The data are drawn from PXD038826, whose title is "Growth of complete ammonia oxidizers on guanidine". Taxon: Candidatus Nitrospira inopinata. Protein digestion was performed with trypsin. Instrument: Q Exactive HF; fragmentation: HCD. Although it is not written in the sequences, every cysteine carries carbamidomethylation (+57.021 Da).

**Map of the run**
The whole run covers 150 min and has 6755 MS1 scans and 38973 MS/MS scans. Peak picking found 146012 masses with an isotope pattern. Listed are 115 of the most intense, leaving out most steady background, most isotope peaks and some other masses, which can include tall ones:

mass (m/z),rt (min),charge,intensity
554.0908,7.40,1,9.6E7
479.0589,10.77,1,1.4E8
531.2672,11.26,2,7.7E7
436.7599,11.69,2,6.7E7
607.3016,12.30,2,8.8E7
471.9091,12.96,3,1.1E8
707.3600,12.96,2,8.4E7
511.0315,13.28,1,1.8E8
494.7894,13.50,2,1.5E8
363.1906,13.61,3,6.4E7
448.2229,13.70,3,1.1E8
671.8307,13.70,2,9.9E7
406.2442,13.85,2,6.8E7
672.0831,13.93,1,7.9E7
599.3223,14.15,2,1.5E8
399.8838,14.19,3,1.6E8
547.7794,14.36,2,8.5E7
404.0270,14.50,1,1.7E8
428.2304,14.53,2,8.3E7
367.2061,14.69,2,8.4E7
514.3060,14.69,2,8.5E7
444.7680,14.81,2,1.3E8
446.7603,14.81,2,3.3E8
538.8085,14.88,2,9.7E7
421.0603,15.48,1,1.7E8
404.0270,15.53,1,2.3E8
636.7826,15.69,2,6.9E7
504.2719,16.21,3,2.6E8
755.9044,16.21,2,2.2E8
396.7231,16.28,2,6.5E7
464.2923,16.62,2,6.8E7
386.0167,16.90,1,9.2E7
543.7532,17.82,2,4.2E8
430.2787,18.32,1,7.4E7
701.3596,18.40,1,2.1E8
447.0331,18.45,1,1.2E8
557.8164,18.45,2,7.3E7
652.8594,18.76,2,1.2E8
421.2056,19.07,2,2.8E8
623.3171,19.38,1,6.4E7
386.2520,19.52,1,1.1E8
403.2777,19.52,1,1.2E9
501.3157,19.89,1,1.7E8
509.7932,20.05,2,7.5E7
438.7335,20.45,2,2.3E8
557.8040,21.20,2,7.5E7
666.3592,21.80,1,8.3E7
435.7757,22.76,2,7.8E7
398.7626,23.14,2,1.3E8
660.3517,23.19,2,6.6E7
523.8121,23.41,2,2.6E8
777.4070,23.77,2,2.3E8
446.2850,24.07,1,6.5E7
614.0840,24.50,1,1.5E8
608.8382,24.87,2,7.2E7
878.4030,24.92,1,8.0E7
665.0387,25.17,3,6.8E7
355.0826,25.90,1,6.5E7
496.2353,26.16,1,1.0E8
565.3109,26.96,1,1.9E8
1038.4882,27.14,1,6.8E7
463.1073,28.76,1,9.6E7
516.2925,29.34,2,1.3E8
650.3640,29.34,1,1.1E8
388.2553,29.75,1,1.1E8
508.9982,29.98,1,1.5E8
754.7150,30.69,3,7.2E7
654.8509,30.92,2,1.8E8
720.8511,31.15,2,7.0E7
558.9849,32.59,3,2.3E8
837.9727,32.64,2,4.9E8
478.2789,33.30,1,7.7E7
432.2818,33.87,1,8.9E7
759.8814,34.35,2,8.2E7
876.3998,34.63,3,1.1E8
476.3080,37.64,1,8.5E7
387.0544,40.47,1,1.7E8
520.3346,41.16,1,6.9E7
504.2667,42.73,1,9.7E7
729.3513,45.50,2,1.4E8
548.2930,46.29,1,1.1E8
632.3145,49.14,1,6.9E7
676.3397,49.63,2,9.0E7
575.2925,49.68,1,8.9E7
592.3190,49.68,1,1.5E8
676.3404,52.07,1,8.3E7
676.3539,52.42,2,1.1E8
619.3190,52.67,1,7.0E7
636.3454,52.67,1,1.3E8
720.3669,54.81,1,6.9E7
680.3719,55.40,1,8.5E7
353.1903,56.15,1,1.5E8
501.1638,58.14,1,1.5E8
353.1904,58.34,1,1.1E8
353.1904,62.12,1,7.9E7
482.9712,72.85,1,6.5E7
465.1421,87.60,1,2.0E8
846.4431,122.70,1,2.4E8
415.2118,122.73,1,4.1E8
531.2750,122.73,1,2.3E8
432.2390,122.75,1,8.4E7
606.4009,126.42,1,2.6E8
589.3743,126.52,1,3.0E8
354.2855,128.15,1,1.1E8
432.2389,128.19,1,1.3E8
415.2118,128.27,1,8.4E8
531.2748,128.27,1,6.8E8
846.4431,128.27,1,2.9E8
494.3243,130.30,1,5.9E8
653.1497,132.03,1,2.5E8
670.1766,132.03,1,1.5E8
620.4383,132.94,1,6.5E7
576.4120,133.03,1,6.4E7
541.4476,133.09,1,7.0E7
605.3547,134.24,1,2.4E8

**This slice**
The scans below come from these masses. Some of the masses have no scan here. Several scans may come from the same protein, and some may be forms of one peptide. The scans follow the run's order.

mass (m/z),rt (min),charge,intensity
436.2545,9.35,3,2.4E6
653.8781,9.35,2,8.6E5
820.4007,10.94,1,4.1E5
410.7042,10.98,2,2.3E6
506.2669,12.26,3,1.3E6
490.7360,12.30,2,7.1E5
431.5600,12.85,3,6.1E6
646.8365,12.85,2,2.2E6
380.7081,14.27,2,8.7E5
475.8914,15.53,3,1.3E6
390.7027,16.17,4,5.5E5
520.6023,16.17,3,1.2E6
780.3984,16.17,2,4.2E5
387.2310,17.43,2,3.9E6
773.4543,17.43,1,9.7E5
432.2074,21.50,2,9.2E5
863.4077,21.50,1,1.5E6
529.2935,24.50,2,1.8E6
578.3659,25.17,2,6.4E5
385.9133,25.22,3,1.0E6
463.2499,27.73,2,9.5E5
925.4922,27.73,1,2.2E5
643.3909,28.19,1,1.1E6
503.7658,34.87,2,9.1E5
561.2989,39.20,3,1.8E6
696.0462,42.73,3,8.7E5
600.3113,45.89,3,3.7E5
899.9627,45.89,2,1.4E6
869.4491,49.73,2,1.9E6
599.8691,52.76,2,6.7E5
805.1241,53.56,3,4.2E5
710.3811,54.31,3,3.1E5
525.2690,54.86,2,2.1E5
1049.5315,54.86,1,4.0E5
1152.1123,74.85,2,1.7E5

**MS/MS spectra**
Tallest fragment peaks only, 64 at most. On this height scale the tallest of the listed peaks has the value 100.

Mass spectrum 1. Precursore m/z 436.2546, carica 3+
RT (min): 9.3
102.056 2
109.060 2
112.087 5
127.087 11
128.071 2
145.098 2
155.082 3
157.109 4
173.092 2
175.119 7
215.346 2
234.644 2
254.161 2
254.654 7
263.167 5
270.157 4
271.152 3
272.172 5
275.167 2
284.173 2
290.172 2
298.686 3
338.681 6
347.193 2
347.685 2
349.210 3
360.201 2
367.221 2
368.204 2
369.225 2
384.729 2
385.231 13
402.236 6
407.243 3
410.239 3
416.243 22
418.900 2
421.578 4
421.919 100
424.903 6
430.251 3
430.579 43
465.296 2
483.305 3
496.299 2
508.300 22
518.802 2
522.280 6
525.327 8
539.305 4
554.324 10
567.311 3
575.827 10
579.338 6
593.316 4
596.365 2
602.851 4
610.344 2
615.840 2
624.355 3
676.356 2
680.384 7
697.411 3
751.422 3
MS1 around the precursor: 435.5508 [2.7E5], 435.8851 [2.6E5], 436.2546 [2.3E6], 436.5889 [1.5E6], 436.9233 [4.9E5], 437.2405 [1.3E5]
Sequences that fit:
1) RGGPK(+43.01)ATAPRPR (prob. 0.90)
Protein: Glycine--tRNA ligase alpha subunit (glyQ, A0A0S4KVG9, Candidatus Nitrospira)
What each peak is: 175.119 (y1 +R); 272.172 (y2 +P); 525.327 (y4 +PR); 263.167 (y4++); 596.365 (y5 +A); 298.686 (y5++); 697.411 (y6 +T); 349.210 (y6++); 384.729 (y7++ +A); 518.802 (y9++ +PK(+43.01)); 575.827 (y11++ +GG); 271.152 (b3 +RGG); 368.204 (b4 +P); 539.305 (b5 +K(+43.01)); 270.157 (b5++); 610.344 (b6 +A); 157.109 (y1-H2O); 254.161 (y2-H2O); 508.300 (y4-NH3); 254.654 (y4-NH3++); 579.338 (y5-NH3); 290.172 (y5-NH3++); 680.384 (y6-NH3); 751.422 (y7-NH3); 567.311 (y11-NH3++); 522.280 (b5-NH3); 593.316 (b6-NH3); 347.193 (b7-H2O++); 347.685 (b7-NH3++); 430.251 (parent-H2O+++); 430.579 (parent-NH3+++); 127.087 (internal GP-CO); 145.098 (internal AT-CO); 155.082 (internal GP); 173.092 (internal AT); 112.087 (immonium R-NH3)

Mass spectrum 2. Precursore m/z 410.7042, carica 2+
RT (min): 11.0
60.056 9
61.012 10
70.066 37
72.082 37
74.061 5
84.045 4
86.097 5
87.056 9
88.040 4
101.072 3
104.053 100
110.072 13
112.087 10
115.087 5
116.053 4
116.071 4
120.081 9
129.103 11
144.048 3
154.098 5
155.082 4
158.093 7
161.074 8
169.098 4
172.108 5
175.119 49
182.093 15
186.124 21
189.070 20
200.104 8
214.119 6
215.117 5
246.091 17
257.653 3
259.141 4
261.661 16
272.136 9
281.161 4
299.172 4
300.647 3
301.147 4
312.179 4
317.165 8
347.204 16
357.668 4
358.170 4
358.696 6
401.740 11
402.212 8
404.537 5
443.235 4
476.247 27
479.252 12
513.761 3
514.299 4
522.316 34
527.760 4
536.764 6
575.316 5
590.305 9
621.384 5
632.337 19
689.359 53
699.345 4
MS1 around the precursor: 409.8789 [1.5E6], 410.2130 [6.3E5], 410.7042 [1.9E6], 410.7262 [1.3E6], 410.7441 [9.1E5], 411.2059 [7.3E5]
Sequences that fit:
1) MGGVEATR (prob. 0.99)
Protein: Transcriptional regulatory protein LiaR (liaR, A0A0S4KSB2, Candidatus Nitrospira)
What each peak is: 175.119 (y1 +R); 347.204 (y3 +AT); 476.247 (y4 +E); 575.316 (y5 +V); 632.337 (y6 +G); 689.359 (y7 +G); 189.070 (b2 +MG); 246.091 (b3 +G); 158.093 (y1-NH3); 259.141 (y2-NH3); 161.074 (a2); 214.119 (internal GGV); 72.082 (immonium V); 74.061 (immonium T); 84.045 (immonium E-H2O); 104.053 (immonium M); 112.087 (immonium R-NH3)

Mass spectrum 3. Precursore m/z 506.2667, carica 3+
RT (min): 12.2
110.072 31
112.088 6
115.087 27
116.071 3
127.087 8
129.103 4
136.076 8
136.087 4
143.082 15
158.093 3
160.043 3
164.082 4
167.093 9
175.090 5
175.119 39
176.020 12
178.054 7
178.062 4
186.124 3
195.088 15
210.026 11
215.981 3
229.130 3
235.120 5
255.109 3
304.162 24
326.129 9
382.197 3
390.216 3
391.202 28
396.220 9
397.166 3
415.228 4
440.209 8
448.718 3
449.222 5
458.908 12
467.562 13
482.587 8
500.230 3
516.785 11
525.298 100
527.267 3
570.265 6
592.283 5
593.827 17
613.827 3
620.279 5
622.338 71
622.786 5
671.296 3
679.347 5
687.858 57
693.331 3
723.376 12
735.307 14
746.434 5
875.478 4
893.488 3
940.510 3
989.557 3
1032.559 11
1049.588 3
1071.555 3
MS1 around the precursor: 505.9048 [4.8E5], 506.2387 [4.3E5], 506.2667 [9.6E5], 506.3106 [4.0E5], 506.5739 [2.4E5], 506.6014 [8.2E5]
Sequences that fit:
1) AAMGHPLLRHEER (prob. 0.99)
Protein: Glycine--tRNA ligase alpha subunit (glyQ, A0A0S4KVG9, Candidatus Nitrospira)
What each peak is: 175.119 (y1 +R); 304.162 (y2 +E); 570.265 (y4 +HE); 1049.588 (y8); 525.298 (y8++); 593.827 (y9++ +H); 622.338 (y10++ +G); 415.228 (y10+++); 687.858 (y11++ +M); 458.908 (y11+++); 723.376 (y12++ +A); 482.587 (y12+++); 143.082 (b2 +AA); 396.220 (b8++); 158.093 (y1-NH3); 1032.559 (y8-NH3); 516.785 (y8-NH3++); 613.827 (y10-NH3++); 679.347 (y11-NH3++); 115.087 (a2); 167.093 (internal GH-CO); 195.088 (internal GH); 235.120 (internal HP); 326.129 (internal MGH); 397.166 (internal AMGH); 746.434 (internal PLLRHE); 110.072 (immonium H); 112.088 (immonium R-NH3)

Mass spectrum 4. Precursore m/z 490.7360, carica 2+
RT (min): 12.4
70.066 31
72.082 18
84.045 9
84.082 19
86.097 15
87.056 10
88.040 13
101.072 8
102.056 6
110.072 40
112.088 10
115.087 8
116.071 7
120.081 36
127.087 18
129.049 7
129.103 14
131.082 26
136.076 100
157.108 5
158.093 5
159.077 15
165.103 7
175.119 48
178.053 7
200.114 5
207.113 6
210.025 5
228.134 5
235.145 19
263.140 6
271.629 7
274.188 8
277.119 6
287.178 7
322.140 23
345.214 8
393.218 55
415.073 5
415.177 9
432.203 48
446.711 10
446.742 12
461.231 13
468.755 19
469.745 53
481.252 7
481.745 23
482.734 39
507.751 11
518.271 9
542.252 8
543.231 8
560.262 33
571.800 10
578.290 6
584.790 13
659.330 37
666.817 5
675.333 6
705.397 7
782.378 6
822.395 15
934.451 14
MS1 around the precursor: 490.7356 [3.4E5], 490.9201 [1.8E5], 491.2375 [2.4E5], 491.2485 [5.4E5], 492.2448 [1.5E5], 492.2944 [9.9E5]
Sequences that fit:
1) SAYVQPCR (prob. 0.99)
Protein: Glycine--tRNA ligase alpha subunit (glyQ, A0A0S4KVG9, Candidatus Nitrospira)
What each peak is: 175.119 (y1 +R); 432.203 (y3 +PC); 560.262 (y4 +Q); 659.330 (y5 +V); 822.395 (y6 +Y); 159.077 (b2 +SA); 322.140 (b3 +Y); 157.108 (y1-H2O); 158.093 (y1-NH3); 415.177 (y3-NH3); 542.252 (y4-H2O); 543.231 (y4-NH3); 131.082 (a2); 70.066 (immonium P); 72.082 (immonium V); 84.045 (immonium Q-NH3); 101.072 (immonium Q); 112.088 (immonium R-NH3); 136.076 (immonium Y)

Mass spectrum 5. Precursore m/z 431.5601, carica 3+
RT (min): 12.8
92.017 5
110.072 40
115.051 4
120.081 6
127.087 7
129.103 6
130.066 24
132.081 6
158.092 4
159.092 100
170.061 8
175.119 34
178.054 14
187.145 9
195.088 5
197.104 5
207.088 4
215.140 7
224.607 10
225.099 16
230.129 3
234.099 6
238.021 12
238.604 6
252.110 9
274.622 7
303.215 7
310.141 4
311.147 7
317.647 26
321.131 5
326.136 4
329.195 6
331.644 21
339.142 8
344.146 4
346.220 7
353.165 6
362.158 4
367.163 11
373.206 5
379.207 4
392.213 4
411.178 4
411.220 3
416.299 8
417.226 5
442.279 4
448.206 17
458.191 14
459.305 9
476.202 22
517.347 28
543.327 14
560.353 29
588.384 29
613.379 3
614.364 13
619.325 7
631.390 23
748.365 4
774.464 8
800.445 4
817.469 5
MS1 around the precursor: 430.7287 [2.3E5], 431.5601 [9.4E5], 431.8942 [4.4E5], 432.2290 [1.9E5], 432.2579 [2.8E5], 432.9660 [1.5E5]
Sequences that fit:
1) GGHSHWATIK(+43.01)R (prob. 0.90)
Protein: Probable transcriptional regulatory protein NITINOP_1281 (yebC, A0A0S4KSH3, Candidatus Nitrospira)
What each peak is: 175.119 (y1 +R); 346.220 (y2 +K(+43.01)); 459.305 (y3 +I); 560.353 (y4 +T); 631.390 (y5 +A); 817.469 (y6 +W); 115.051 (b2 +GG); 252.110 (b3 +H); 339.142 (b4 +S); 476.202 (b5 +H); 238.604 (b5++); 331.644 (b6++ +W); 367.163 (b7++ +A); 158.092 (y1-NH3); 329.195 (y2-NH3); 442.279 (y3-NH3); 543.327 (y4-NH3); 613.379 (y5-H2O); 614.364 (y5-NH3); 800.445 (y6-NH3); 234.099 (b3-H2O); 321.131 (b4-H2O); 458.191 (b5-H2O); 311.147 (a4); 448.206 (a5); 187.145 (internal TI-CO); 195.088 (internal GH); 197.104 (internal HS-CO); 207.088 (internal HS-H2O); 215.140 (internal TI); 225.099 (internal HS); 344.146 (internal HSH-H2O); 362.158 (internal HSH); 411.178 (internal SHW); 110.072 (immonium H); 159.092 (immonium W)

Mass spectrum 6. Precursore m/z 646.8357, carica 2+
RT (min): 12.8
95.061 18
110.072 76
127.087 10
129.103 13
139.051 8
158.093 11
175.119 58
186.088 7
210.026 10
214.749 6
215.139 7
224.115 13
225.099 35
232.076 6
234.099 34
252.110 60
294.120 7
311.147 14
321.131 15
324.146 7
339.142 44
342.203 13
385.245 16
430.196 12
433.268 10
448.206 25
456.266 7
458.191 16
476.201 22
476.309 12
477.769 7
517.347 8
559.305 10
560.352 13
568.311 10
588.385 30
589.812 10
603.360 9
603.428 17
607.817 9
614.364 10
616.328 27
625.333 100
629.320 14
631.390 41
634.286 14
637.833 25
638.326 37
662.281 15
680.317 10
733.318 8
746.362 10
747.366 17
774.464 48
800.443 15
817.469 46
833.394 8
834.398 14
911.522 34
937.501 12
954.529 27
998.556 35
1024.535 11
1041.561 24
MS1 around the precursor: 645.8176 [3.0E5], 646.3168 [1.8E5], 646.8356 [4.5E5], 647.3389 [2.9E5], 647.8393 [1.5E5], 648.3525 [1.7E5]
The same neutral mass as scan 5, at another charge and at about the same time. Recurring here: that scan's b3, b4, b5, y1, y4, y5 and y6.
Sequences that fit:
1) GGHSHWATIK(+43.01)R (prob. 0.85)
Protein: Probable transcriptional regulatory protein NITINOP_1281 (yebC, A0A0S4KSH3, Candidatus Nitrospira)
What each peak is: 175.119 (y1 +R); 560.352 (y4 +TIK(+43.01)); 631.390 (y5 +A); 817.469 (y6 +W); 954.529 (y7 +H); 477.769 (y7++); 1041.561 (y8 +S); 589.812 (y9++ +H); 252.110 (b3 +GGH); 339.142 (b4 +S); 476.201 (b5 +H); 662.281 (b6 +W); 733.318 (b7 +A); 158.093 (y1-NH3); 614.364 (y5-NH3); 800.443 (y6-NH3); 937.501 (y7-NH3); 1024.535 (y8-NH3); 234.099 (b3-H2O); 321.131 (b4-H2O); 458.191 (b5-H2O); 224.115 (a3); 311.147 (a4); 448.206 (a5); 634.286 (a6); 637.833 (parent-H2O++); 638.326 (parent-NH3++); 215.139 (internal TI); 225.099 (internal HS); 324.146 (internal HW); 110.072 (immonium H)

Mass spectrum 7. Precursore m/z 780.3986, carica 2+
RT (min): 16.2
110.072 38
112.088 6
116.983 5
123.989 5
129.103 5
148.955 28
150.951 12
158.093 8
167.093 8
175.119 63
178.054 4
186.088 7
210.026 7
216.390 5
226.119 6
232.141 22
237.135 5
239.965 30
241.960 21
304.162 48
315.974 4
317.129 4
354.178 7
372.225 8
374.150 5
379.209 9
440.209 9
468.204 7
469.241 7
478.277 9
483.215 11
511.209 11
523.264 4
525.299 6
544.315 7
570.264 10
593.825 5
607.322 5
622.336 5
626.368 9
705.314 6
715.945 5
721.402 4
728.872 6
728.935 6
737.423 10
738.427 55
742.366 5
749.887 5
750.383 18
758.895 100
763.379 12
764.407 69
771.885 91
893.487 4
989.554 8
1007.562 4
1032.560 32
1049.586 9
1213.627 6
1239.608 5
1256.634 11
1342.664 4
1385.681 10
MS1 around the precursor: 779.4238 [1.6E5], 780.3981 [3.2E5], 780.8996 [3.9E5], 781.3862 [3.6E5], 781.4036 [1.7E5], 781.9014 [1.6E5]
Compared with scan 3, the neutral mass is about 43.00 Da heavier. Shared peaks include scan 3's y1, y2, y4, y8, y8++, y9++ and y10++. Moved by the same mass: that scan's b2 to 186.088.
Sequences that fit:
1) (+43.01)-AAMGHPLLRHEER (prob. 0.85)
Protein: Glycine--tRNA ligase alpha subunit (glyQ, A0A0S4KVG9, Candidatus Nitrospira)
What each peak is: 175.119 (y1 +R); 304.162 (y2 +E); 570.264 (y4 +HE); 1049.586 (y8); 525.299 (y8++); 593.825 (y9++ +H); 622.336 (y10++ +G); 186.088 (b2 +(+43.01)-AA); 317.129 (b3 +M); 374.150 (b4 +G); 511.209 (b5 +H); 1256.634 (b11); 1385.681 (b12 +E); 1032.560 (y8-NH3); 1239.608 (b11-NH3); 158.093 (a2); 483.215 (a5); 771.885 (parent-NH3++); 110.072 (immonium H); 112.088 (immonium R-NH3)

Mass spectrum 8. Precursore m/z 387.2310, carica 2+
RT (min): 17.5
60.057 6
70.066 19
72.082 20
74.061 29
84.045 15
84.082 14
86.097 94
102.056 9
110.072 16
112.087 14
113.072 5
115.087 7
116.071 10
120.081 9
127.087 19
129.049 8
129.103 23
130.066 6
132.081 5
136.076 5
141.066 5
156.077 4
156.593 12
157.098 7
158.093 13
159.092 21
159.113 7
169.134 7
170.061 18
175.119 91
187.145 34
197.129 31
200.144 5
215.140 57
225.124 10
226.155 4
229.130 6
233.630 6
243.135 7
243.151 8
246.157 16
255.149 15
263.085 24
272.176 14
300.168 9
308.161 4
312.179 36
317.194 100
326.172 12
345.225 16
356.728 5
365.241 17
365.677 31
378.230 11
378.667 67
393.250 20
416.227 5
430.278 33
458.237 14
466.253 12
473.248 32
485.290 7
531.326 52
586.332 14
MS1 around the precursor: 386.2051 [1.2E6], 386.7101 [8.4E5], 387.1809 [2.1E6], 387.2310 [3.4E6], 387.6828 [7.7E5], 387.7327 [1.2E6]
Sequences that fit:
1) ELTIAAR (prob. 0.85)
Protein: Probable transcriptional regulatory protein NITINOP_1281 (yebC, A0A0S4KSH3, Candidatus Nitrospira)
What each peak is: 175.119 (y1 +R); 246.157 (y2 +A); 317.194 (y3 +A); 430.278 (y4 +I); 531.326 (y5 +T); 243.135 (b2 +EL); 158.093 (y1-NH3); 229.130 (y2-NH3); 300.168 (y3-NH3); 225.124 (b2-H2O); 326.172 (b3-H2O); 102.056 (a1); 215.140 (a2); 74.061 (immonium T); 84.045 (immonium E-H2O); 86.097 (immonium L/I); 112.087 (immonium R-NH3)

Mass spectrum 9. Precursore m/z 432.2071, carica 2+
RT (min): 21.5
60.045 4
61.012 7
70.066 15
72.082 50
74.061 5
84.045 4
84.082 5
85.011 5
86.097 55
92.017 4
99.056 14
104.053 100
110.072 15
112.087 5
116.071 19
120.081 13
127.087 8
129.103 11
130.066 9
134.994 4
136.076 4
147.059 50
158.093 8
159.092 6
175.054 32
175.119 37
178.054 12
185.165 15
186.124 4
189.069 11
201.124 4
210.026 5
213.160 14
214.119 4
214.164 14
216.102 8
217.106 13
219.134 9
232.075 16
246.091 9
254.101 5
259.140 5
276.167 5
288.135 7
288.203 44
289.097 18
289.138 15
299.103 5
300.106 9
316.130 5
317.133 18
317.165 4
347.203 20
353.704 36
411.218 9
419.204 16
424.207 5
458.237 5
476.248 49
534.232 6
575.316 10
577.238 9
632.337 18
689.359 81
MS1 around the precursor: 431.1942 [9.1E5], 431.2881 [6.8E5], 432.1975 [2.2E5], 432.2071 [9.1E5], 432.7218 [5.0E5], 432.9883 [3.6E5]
Compared with scan 2, the neutral mass is about 43.01 Da heavier. The peaks in common include scan 2's y1, y3, y4, y5, y6 and y7. Shifted by that mass: that scan's b2 to 232.075, b3 to 289.097.
Sequences that fit:
1) (+43.01)-MGGVEATR (prob. 0.90)
Protein: Transcriptional regulatory protein LiaR (liaR, A0A0S4KSB2, Candidatus Nitrospira)
What each peak is: 175.119 (y1 +R); 276.167 (y2 +T); 347.203 (y3 +A); 476.248 (y4 +E); 575.316 (y5 +V); 632.337 (y6 +G); 689.359 (y7 +G); 175.054 (b1 +(+43.01)-M); 232.075 (b2 +G); 289.097 (b3 +G); 158.093 (y1-NH3); 259.140 (y2-NH3); 458.237 (y4-H2O); 147.059 (a1); 214.119 (internal GGV); 72.082 (immonium V); 74.061 (immonium T); 84.045 (immonium E-H2O); 104.053 (immonium M); 112.087 (immonium R-NH3)

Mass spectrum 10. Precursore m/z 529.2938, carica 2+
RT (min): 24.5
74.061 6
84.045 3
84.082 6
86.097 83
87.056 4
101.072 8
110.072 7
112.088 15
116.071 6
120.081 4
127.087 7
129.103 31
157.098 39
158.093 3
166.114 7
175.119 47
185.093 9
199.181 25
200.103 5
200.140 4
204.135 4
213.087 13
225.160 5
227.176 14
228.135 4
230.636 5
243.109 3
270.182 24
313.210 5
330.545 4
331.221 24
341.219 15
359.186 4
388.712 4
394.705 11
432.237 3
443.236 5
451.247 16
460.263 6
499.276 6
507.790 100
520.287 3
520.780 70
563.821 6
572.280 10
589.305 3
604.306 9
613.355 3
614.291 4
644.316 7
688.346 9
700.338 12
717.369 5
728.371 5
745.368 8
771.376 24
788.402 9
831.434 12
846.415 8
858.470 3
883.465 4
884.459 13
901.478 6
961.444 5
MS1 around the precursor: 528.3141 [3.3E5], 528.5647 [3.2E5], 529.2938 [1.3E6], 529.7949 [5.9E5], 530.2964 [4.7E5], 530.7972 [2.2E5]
Sequences that fit:
1) (+43.01)-LLAQEERR (prob. 0.90)
Protein: LysM domain-containing protein (NITINOP_2059, A0A0S4KRR2, Candidatus Nitrospira)
What each peak is: 175.119 (y1 +R); 331.221 (y2 +R); 460.263 (y3 +E); 589.305 (y4 +E); 717.369 (y5 +Q); 359.186 (y5++); 788.402 (y6 +A); 394.705 (y6++); 451.247 (y7++ +L); 157.098 (b1 +(+43.01)-L); 270.182 (b2 +L); 341.219 (b3 +A); 883.465 (b7); 158.093 (y1-NH3); 313.210 (y2-H2O); 443.236 (y3-NH3); 572.280 (y4-NH3); 700.338 (y5-NH3); 771.376 (y6-NH3); 884.459 (y7-NH3); 129.103 (a1); 520.287 (parent-H2O++); 520.780 (parent-NH3++); 200.103 (internal AQ); 84.045 (immonium E-H2O); 86.097 (immonium L/I); 101.072 (immonium Q); 112.088 (immonium R-NH3)

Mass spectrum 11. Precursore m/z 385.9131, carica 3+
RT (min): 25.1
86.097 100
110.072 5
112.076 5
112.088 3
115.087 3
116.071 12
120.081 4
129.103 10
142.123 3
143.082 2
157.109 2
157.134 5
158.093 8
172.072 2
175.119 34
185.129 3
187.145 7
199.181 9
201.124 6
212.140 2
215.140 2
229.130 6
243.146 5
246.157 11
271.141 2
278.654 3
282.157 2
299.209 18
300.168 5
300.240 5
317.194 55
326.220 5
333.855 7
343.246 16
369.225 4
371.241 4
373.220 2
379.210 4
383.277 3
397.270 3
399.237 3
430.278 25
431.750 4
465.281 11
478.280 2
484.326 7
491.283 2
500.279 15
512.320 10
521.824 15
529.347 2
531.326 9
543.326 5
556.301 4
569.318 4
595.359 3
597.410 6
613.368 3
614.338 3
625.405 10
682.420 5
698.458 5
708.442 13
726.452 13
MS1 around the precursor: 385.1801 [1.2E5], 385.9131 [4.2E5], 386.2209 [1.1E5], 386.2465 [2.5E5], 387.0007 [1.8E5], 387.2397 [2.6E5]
Relative to scan 8, this peptide measures about 382.27 Da heavier. The peaks in common include scan 8's y1, y2, y3, y4 and y5. Moved by the same mass: scan 8's b2 to 625.405 (b5 here).
Sequences that fit:
1) LIRELTIAAR (prob. 0.99)
Protein: Probable transcriptional regulatory protein NITINOP_1281 (yebC, A0A0S4KSH3, Candidatus Nitrospira)
What each peak is: 175.119 (y1 +R); 246.157 (y2 +A); 317.194 (y3 +A); 430.278 (y4 +I); 531.326 (y5 +T); 465.281 (y8++ +REL); 521.824 (y9++ +I); 383.277 (b3 +LIR); 512.320 (b4 +E); 625.405 (b5 +L); 726.452 (b6 +T); 157.109 (y1-H2O); 158.093 (y1-NH3); 229.130 (y2-NH3); 300.168 (y3-NH3); 708.442 (b6-H2O); 199.181 (a2); 484.326 (a4); 597.410 (a5); 698.458 (a6); 115.087 (internal AA-CO); 143.082 (internal AA); 157.134 (internal IA-CO); 185.129 (internal IA); 187.145 (internal LT-CO); 215.140 (internal LT); 399.237 (internal IRE); 86.097 (immonium L/I); 112.088 (immonium R-NH3)

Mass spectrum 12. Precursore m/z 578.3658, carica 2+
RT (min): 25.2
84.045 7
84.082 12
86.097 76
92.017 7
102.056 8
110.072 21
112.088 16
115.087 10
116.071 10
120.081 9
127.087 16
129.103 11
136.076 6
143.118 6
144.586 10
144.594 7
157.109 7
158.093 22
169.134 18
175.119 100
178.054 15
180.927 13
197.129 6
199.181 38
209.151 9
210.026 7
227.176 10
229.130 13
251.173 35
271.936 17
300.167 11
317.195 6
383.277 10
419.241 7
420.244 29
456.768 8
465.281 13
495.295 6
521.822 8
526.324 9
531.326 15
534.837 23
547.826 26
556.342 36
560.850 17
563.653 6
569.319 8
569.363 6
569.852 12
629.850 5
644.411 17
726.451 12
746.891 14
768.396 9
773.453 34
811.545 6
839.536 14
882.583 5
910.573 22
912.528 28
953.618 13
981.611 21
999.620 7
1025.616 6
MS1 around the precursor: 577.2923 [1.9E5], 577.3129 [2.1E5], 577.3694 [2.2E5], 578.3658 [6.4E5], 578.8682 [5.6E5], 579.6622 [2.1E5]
The same neutral mass as scan 11, in a different charge state and at about the same time. Recurring here: scan 11's b3, b6, y1, y3, y5, y8++ and y9++.
Sequences that fit:
1) LIRELTIAAR (prob. 0.99)
Protein: Probable transcriptional regulatory protein NITINOP_1281 (yebC, A0A0S4KSH3, Candidatus Nitrospira)
What each peak is: 175.119 (y1 +R); 317.195 (y3 +AA); 531.326 (y5 +TI); 644.411 (y6 +L); 773.453 (y7 +E); 465.281 (y8++ +R); 521.822 (y9++ +I); 227.176 (b2 +LI); 383.277 (b3 +R); 726.451 (b6 +ELT); 839.536 (b7 +I); 910.573 (b8 +A); 981.611 (b9 +A); 157.109 (y1-H2O); 158.093 (y1-NH3); 229.130 (y2-NH3); 300.167 (y3-NH3); 912.528 (y8-NH3); 456.768 (y8-NH3++); 1025.616 (y9-NH3); 495.295 (b4-NH3); 199.181 (a2); 811.545 (a7); 882.583 (a8); 953.618 (a9); 569.363 (parent-H2O++); 569.852 (parent-NH3++); 84.045 (immonium E-H2O); 86.097 (immonium L/I); 102.056 (immonium E); 112.088 (immonium R-NH3)

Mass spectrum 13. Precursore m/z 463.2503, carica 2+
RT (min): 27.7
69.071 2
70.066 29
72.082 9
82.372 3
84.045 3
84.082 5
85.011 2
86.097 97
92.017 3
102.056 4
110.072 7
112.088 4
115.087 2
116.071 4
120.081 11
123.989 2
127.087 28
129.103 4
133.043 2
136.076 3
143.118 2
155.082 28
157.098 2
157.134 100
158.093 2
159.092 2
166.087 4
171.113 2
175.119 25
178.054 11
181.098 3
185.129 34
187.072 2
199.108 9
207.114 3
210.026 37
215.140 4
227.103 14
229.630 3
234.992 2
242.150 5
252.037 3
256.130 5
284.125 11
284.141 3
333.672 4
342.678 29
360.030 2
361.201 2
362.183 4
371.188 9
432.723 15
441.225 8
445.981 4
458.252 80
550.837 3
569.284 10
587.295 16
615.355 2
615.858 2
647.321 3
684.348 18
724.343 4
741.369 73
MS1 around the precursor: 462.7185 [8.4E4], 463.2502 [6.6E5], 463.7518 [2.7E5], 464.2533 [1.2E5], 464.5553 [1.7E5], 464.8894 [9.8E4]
Sequences that fit:
1) ALGPEPWR (prob. 0.99)
Protein: Glycine--tRNA ligase alpha subunit (glyQ, A0A0S4KVG9, Candidatus Nitrospira)
What each peak is: 175.119 (y1 +R); 361.201 (y2 +W); 458.252 (y3 +P); 587.295 (y4 +E); 684.348 (y5 +P); 342.678 (y5++); 741.369 (y6 +G); 371.188 (y6++); 185.129 (b2 +AL); 242.150 (b3 +G); 158.093 (y1-NH3); 441.225 (y3-NH3); 569.284 (y4-H2O); 333.672 (y5-H2O++); 724.343 (y6-NH3); 362.183 (y6-H2O++); 157.134 (a2); 127.087 (internal GP-CO); 143.118 (internal LG-CO); 155.082 (internal GP); 171.113 (internal LG); 199.108 (internal PE-CO); 227.103 (internal PE); 284.125 (internal GPE); 284.141 (internal PW); 70.066 (immonium P); 84.045 (immonium E-H2O); 86.097 (immonium L/I); 102.056 (immonium E); 112.088 (immonium R-NH3); 159.092 (immonium W)

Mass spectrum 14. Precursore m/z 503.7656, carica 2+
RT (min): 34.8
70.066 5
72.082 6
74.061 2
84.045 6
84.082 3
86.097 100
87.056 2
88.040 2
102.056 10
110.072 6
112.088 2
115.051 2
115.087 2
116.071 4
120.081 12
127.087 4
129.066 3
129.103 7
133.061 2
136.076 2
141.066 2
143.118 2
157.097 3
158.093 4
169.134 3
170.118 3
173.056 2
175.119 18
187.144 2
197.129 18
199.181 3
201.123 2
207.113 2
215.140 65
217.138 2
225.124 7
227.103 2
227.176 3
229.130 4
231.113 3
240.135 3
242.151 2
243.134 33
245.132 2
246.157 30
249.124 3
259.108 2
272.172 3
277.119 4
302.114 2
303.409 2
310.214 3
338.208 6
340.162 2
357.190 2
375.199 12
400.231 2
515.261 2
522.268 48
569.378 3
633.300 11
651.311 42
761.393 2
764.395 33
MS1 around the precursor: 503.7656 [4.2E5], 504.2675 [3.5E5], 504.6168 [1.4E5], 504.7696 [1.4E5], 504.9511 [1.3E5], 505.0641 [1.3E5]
Sequences that fit:
1) ELLEFEAR (prob. 0.99)
Protein: LysM domain-containing protein (NITINOP_2059, A0A0S4KRR2, Candidatus Nitrospira)
What each peak is: 175.119 (y1 +R); 246.157 (y2 +A); 375.199 (y3 +E); 522.268 (y4 +F); 651.311 (y5 +E); 764.395 (y6 +L); 243.134 (b2 +EL); 158.093 (y1-NH3); 229.130 (y2-NH3); 357.190 (y3-H2O); 633.300 (y5-H2O); 225.124 (b2-H2O); 338.208 (b3-H2O); 102.056 (a1); 215.140 (a2); 199.181 (internal LL-CO); 227.176 (internal LL); 249.124 (internal EF-CO); 259.108 (internal EF-H2O); 277.119 (internal EF); 84.045 (immonium E-H2O); 86.097 (immonium L/I); 112.088 (immonium R-NH3); 120.081 (immonium F)

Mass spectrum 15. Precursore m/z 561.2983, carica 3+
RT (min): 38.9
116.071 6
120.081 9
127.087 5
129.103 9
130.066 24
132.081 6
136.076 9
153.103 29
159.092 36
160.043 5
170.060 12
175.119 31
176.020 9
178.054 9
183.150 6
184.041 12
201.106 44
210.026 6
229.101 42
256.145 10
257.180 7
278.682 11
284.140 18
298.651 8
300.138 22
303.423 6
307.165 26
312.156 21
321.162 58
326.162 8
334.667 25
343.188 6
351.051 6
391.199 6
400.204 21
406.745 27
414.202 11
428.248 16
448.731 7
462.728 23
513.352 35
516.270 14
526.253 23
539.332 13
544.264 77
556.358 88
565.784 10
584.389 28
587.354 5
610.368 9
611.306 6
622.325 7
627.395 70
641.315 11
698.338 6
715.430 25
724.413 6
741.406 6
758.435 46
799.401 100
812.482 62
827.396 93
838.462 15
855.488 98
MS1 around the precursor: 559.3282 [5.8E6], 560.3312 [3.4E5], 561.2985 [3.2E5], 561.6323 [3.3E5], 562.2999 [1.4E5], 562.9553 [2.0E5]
Sequences that fit: unidentified

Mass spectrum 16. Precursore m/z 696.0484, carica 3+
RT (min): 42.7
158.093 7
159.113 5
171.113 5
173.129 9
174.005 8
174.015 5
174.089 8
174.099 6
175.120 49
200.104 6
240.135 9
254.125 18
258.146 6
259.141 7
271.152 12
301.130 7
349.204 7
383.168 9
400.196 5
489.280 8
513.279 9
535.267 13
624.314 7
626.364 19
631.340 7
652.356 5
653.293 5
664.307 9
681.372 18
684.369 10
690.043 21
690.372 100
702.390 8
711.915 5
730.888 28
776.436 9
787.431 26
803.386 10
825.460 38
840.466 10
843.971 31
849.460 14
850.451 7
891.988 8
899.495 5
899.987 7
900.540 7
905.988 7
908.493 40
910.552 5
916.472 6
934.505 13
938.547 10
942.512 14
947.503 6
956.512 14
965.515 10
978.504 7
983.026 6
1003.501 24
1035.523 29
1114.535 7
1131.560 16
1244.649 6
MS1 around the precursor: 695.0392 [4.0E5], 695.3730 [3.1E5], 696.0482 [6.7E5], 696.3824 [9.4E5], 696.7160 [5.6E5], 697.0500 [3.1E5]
Sequences that fit:
1) NRELLAQIQSIREQMTR (prob. 0.99)
Protein: LysM domain-containing protein (NITINOP_2059, A0A0S4KRR2, Candidatus Nitrospira)
What each peak is: 175.120 (y1 +R); 535.267 (y4 +QMT); 664.307 (y5 +E); 631.340 (y10++); 730.888 (y12++ +AQ); 787.431 (y13++ +L); 843.971 (y14++ +L); 908.493 (y15++ +E); 271.152 (b2 +NR); 400.196 (b3 +E); 513.279 (b4 +L); 626.364 (b5 +L); 349.204 (b6++ +A); 825.460 (b7 +Q); 938.547 (b8 +I); 711.915 (b12++); 776.436 (b13++ +E); 840.466 (b14++ +Q); 905.988 (b15++ +M); 956.512 (b16++ +T); 158.093 (y1-NH3); 259.141 (y2-NH3); 803.386 (y6-NH3); 916.472 (y7-NH3); 1003.501 (y8-NH3); 1131.560 (y9-NH3); 1244.649 (y10-NH3); 899.495 (y15-H2O++); 899.987 (y15-NH3++); 254.125 (b2-NH3); 383.168 (b3-NH3); 947.503 (b16-H2O++); 910.552 (a8); 690.043 (parent-H2O+++); 690.372 (parent-NH3+++); 200.104 (internal AQ)

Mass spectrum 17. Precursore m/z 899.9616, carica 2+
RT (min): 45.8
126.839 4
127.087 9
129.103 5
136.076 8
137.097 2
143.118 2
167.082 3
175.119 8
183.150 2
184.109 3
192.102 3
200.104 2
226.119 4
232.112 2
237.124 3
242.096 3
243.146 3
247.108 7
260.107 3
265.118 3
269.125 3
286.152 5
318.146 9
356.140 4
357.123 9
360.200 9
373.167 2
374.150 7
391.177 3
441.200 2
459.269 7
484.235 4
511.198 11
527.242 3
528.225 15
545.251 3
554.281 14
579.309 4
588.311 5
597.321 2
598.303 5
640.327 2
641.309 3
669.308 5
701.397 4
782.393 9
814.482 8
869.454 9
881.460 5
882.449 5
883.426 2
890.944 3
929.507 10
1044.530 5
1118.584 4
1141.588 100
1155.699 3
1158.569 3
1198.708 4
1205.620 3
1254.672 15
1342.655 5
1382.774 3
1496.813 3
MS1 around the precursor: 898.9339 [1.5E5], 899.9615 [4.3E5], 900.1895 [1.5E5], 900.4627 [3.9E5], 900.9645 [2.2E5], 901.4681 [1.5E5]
Sequences that fit:
1) QMNK(+43.01)LPDDIIEVGQR (prob. 0.90)
Protein: LysM domain-containing protein (NITINOP_2059, A0A0S4KRR2, Candidatus Nitrospira)
What each peak is: 175.119 (y1 +R); 360.200 (y3 +GQ); 459.269 (y4 +V); 588.311 (y5 +E); 701.397 (y6 +I); 814.482 (y7 +I); 929.507 (y8 +D); 1044.530 (y9 +D); 1141.588 (y10 +P); 1254.672 (y11 +L); 260.107 (b2 +QM); 374.150 (b3 +N); 545.251 (b4 +K(+43.01)); 286.152 (y2-NH3); 242.096 (b2-H2O); 356.140 (b3-H2O); 357.123 (b3-NH3); 527.242 (b4-H2O); 528.225 (b4-NH3); 640.327 (b5-H2O); 641.309 (b5-NH3); 232.112 (a2); 441.200 (internal LPDD); 554.281 (internal PDDII)

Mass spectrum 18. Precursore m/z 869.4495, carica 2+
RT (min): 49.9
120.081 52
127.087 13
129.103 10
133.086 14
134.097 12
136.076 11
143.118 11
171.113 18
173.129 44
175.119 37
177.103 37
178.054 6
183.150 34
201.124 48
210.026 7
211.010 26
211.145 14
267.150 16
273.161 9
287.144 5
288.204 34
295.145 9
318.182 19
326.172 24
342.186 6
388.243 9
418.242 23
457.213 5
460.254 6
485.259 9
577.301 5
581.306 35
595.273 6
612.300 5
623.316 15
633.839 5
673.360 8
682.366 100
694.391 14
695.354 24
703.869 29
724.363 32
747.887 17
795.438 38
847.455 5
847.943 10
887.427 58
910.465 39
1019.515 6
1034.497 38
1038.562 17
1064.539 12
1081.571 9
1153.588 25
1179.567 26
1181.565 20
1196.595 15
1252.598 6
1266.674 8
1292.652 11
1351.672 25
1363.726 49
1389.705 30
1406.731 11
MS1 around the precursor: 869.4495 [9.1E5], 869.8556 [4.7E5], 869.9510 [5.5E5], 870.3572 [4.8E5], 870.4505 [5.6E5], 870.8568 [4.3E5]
Sequences that fit: unassigned

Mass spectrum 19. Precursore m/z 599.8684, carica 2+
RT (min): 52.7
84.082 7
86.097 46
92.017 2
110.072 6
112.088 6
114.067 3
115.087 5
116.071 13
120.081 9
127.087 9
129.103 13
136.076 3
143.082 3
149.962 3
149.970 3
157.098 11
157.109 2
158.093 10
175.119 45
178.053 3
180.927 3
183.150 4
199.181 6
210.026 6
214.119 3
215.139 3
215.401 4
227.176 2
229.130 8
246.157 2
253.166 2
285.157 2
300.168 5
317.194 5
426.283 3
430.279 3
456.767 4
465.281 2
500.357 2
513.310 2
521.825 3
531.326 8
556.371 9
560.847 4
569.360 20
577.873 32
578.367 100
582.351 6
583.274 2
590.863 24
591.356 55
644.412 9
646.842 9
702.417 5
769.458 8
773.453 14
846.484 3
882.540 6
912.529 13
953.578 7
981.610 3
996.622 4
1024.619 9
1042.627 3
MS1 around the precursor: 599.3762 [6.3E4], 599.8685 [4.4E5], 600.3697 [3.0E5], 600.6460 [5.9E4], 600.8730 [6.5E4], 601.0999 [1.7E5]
Against scan 11, this peptide measures about 43.00 Da heavier. Shared peaks include that scan's y1, y2, y3, y4, y5, y8++ and y9++. Shifted by that mass: that scan's b3 to 426.283, b6 to 769.458.
Sequences that fit:
1) (+43.01)-LIRELTIAAR (prob. 0.85)
Protein: Probable transcriptional regulatory protein NITINOP_1281 (yebC, A0A0S4KSH3, Candidatus Nitrospira)
What each peak is: 175.119 (y1 +R); 246.157 (y2 +A); 317.194 (y3 +A); 430.279 (y4 +I); 531.326 (y5 +T); 644.412 (y6 +L); 773.453 (y7 +E); 465.281 (y8++ +R); 521.825 (y9++ +I); 157.098 (b1 +(+43.01)-L); 426.283 (b3 +IR); 769.458 (b6 +ELT); 882.540 (b7 +I); 953.578 (b8 +A); 1024.619 (b9 +A); 157.109 (y1-H2O); 158.093 (y1-NH3); 229.130 (y2-NH3); 300.168 (y3-NH3); 513.310 (y5-H2O); 912.529 (y8-NH3); 456.767 (y8-NH3++); 129.103 (a1); 996.622 (a9); 590.863 (parent-H2O++); 591.356 (parent-NH3++); 115.087 (internal AA-CO); 143.082 (internal AA); 215.139 (internal LT); 86.097 (immonium L/I); 112.088 (immonium R-NH3)

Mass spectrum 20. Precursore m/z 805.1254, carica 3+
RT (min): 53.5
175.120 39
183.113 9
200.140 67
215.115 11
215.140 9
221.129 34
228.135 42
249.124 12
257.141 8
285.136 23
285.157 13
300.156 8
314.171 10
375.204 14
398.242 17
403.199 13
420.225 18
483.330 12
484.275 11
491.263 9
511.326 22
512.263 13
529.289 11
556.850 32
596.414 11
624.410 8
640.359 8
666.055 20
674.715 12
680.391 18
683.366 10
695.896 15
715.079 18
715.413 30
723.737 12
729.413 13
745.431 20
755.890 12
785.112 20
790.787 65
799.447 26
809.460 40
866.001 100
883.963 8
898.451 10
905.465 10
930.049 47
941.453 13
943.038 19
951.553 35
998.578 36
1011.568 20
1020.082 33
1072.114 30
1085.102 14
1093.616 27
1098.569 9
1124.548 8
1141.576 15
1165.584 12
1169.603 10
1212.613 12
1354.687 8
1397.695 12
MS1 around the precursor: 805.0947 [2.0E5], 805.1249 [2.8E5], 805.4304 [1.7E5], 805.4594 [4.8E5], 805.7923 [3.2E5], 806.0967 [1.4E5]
Sequences that fit:
1) NIFHK(+43.01)LQVYDRTQAAILAIR (prob. 0.40)
Protein: Transcriptional regulatory protein LiaR (liaR, A0A0S4KSB2, Candidatus Nitrospira), if the peptide is right
What each peak is: 175.120 (y1 +R); 556.850 (y10++); 695.896 (y12++ +YD); 745.431 (y13++ +V); 809.460 (y14++ +Q); 866.001 (y15++ +L); 951.553 (y16++ +K(+43.01)); 1020.082 (y17++ +H); 680.391 (y17+++); 1093.616 (y18++ +F); 729.413 (y18+++); 228.135 (b2 +NI); 375.204 (b3 +F); 512.263 (b4 +H); 683.366 (b5 +K(+43.01)); 943.038 (y16-NH3++); 1011.568 (y17-NH3++); 1085.102 (y18-NH3++); 1169.603 (b9-NH3); 200.140 (a2); 799.447 (parent-NH3+++); 257.141 (internal FH-CO); 285.136 (internal FH)

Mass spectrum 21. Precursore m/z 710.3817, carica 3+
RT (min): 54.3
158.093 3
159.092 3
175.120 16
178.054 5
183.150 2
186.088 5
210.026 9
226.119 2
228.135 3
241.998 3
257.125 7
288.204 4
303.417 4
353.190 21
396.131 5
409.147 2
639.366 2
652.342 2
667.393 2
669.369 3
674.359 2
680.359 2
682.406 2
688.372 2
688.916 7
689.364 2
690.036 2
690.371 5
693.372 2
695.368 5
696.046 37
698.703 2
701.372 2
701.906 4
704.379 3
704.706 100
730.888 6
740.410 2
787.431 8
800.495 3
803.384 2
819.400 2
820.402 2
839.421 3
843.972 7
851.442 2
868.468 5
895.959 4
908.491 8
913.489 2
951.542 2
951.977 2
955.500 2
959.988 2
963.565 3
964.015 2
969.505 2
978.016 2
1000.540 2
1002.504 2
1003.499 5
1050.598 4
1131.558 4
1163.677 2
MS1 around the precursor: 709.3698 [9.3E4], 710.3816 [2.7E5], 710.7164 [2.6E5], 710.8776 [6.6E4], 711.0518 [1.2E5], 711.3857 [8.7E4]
Compared with scan 16, the neutral mass is about 43.00 Da heavier. Recurring here: that scan's y1, y12++, y13++, y14++ and y15++. Moved by the same mass, divided by the ion's charge: that scan's b5 to 669.369, b7 to 868.468, b16++ to 978.016.
Sequences that fit:
1) (+43.01)-NRELLAQIQSIREQMTR (prob. 0.80)
Protein: LysM domain-containing protein (NITINOP_2059, A0A0S4KRR2, Candidatus Nitrospira), if the peptide is right
What each peak is: 175.120 (y1 +R); 695.368 (y11++); 730.888 (y12++ +A); 787.431 (y13++ +L); 843.972 (y14++ +L); 908.491 (y15++ +E); 669.369 (b5); 740.410 (b6 +A); 868.468 (b7 +Q); 978.016 (b16++); 158.093 (y1-NH3); 803.384 (y6-NH3); 1003.499 (y8-NH3); 1131.558 (y9-NH3); 652.342 (b5-NH3); 851.442 (b7-NH3); 969.505 (b16-NH3++); 704.379 (parent-H2O+++); 704.706 (parent-NH3+++)

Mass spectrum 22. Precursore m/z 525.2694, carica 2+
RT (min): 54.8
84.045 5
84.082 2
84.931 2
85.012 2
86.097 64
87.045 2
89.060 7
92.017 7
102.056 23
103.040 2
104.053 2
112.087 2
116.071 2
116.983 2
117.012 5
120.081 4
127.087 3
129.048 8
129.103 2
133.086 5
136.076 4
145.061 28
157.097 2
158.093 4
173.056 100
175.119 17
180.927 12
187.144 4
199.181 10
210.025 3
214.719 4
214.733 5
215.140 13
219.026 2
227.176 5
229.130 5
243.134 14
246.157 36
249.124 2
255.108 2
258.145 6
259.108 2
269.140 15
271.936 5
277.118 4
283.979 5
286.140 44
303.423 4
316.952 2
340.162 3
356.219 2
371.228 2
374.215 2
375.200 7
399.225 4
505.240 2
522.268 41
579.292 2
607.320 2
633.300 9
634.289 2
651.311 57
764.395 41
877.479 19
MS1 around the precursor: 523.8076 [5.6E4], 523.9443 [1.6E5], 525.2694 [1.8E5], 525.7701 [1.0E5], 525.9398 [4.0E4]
Relative to scan 14, this peptide measures about 43.01 Da heavier. Recurring here: that scan's y1, y2, y3, y4, y5 and y6. Moved by the same mass: that scan's b2 to 286.140.
Sequences that fit:
1) (+43.01)-ELLEFEAR (prob. 0.90)
Protein: LysM domain-containing protein (NITINOP_2059, A0A0S4KRR2, Candidatus Nitrospira)
What each peak is: 175.119 (y1 +R); 246.157 (y2 +A); 375.200 (y3 +E); 522.268 (y4 +F); 651.311 (y5 +E); 764.395 (y6 +L); 877.479 (y7 +L); 173.056 (b1 +(+43.01)-E); 286.140 (b2 +L); 399.225 (b3 +L); 158.093 (y1-NH3); 229.130 (y2-NH3); 505.240 (y4-NH3); 633.300 (y5-H2O); 634.289 (y5-NH3); 145.061 (a1); 258.145 (a2); 371.228 (a3); 199.181 (internal LL-CO); 215.140 (internal LE-CO); 227.176 (internal LL); 243.134 (internal LE); 249.124 (internal EF-CO); 259.108 (internal EF-H2O); 277.118 (internal EF); 356.219 (internal LLE); 84.045 (immonium E-H2O); 86.097 (immonium L/I); 102.056 (immonium E); 112.087 (immonium R-NH3); 120.081 (immonium F)

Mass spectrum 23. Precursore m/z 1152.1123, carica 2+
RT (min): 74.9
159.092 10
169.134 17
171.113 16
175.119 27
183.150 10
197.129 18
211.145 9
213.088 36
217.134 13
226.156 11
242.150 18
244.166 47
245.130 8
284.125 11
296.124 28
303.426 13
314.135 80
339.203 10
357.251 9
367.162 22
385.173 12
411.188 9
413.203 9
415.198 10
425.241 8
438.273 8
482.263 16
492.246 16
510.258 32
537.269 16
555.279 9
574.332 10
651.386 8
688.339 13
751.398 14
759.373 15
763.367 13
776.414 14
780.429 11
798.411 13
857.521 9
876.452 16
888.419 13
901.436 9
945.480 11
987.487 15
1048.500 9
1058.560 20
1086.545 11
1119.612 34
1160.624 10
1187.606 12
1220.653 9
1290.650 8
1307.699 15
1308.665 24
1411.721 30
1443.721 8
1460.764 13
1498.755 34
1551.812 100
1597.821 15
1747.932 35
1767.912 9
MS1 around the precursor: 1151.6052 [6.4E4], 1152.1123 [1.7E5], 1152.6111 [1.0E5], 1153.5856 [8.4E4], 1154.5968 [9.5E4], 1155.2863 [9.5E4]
Sequences that fit:
1) VAAPDTPVPFSTPLEEFFLPK with an M+1 precursor (prob. 0.99)
Protein: Putative Pyruvate dehydrogenase E1 component, subunit beta (NITINOP_0948, A0A0S4KN95, Candidatus Nitrospira)
What each peak is: 244.166 (y2 +PK); 357.251 (y3 +L); 651.386 (y5 +FF); 780.429 (y6 +E); 1119.612 (y9 +PLE); 1220.653 (y10 +T); 1307.699 (y11 +S); 1551.812 (y13 +PF); 776.414 (y13++); 1747.932 (y15 +PV); 171.113 (b2 +VA); 242.150 (b3 +A); 339.203 (b4 +P); 555.279 (b6 +DT); 751.398 (b8 +PV); 226.156 (y2-H2O); 537.269 (b6-H2O); 284.125 (internal APD); 296.124 (internal PDT-H2O); 314.135 (internal PDT); 385.173 (internal APDT); 411.188 (internal PDTP); 413.203 (internal DTPV); 510.258 (internal PDTPV); 763.367 (internal PLEEFF)

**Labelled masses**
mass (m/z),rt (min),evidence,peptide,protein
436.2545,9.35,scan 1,RGGPK(+43.01)ATAPRPR,glyQ
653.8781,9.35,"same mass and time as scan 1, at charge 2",RGGPK(+43.01)ATAPRPR,glyQ
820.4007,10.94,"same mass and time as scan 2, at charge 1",MGGVEATR,liaR
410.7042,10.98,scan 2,MGGVEATR,liaR
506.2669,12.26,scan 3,AAMGHPLLRHEER,glyQ
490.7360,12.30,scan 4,SAYVQPCR,glyQ
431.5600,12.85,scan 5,GGHSHWATIK(+43.01)R,yebC
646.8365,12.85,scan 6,GGHSHWATIK(+43.01)R,yebC
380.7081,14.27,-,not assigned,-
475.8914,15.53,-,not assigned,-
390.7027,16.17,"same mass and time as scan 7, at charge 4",(+43.01)-AAMGHPLLRHEER,glyQ
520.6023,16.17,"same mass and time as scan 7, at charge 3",(+43.01)-AAMGHPLLRHEER,glyQ
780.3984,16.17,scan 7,(+43.01)-AAMGHPLLRHEER,glyQ
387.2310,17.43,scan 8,ELTIAAR,yebC
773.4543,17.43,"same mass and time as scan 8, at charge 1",ELTIAAR,yebC
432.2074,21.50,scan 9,(+43.01)-MGGVEATR,liaR
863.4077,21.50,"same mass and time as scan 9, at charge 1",(+43.01)-MGGVEATR,liaR
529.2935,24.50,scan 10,(+43.01)-LLAQEERR,LysM domain-containing protein (A0A0S4KRR2)
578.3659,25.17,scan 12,LIRELTIAAR,yebC
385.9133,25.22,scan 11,LIRELTIAAR,yebC
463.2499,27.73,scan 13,ALGPEPWR,glyQ
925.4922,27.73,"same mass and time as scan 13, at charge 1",ALGPEPWR,glyQ
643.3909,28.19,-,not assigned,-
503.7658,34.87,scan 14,ELLEFEAR,LysM domain-containing protein (A0A0S4KRR2)
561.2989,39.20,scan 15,not assigned,-
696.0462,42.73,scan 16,NRELLAQIQSIREQMTR,LysM domain-containing protein (A0A0S4KRR2)
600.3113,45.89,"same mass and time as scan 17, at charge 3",QMNK(+43.01)LPDDIIEVGQR,LysM domain-containing protein (A0A0S4KRR2)
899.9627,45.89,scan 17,QMNK(+43.01)LPDDIIEVGQR,LysM domain-containing protein (A0A0S4KRR2)
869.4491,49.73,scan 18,not assigned,-
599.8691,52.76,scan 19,(+43.01)-LIRELTIAAR,yebC
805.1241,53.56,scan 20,NIFHK(+43.01)LQVYDRTQAAILAIR (only a guess),"liaR, if the peptide is right"
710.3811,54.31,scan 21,(+43.01)-NRELLAQIQSIREQMTR (uncertain),"LysM domain-containing protein (A0A0S4KRR2), if the peptide is right"
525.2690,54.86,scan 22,(+43.01)-ELLEFEAR,LysM domain-containing protein (A0A0S4KRR2)
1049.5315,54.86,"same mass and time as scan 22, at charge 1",(+43.01)-ELLEFEAR,LysM domain-containing protein (A0A0S4KRR2)
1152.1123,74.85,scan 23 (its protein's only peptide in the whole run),VAAPDTPVPFSTPLEEFFLPK with an M+1 precursor,"Putative Pyruvate dehydrogenase E1 component, subunit beta (A0A0S4KN95) (rests on one peptide)"

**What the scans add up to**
- Scans 1, 3, 4, 7 and 13: 4 peptides of Glycine--tRNA ligase alpha subunit (glyQ, A0A0S4KVG9, Candidatus Nitrospira). These scans cover residues 42-57 and 283-307 of its 313 residues.
- Scans 5, 6, 8, 11, 12 and 19: 3 peptides of Probable transcriptional regulatory protein NITINOP_1281 (yebC, A0A0S4KSH3, Candidatus Nitrospira). These scans cover residues 2-12 and 28-37 of its 251 residues.
- Scans 10, 14, 16, 17 and 22: 4 peptides of LysM domain-containing protein (NITINOP_2059, A0A0S4KRR2, Candidatus Nitrospira). These scans cover residues 59-66, 80-104 and 204-218 of its 224 residues. Scan 21 may belong here too.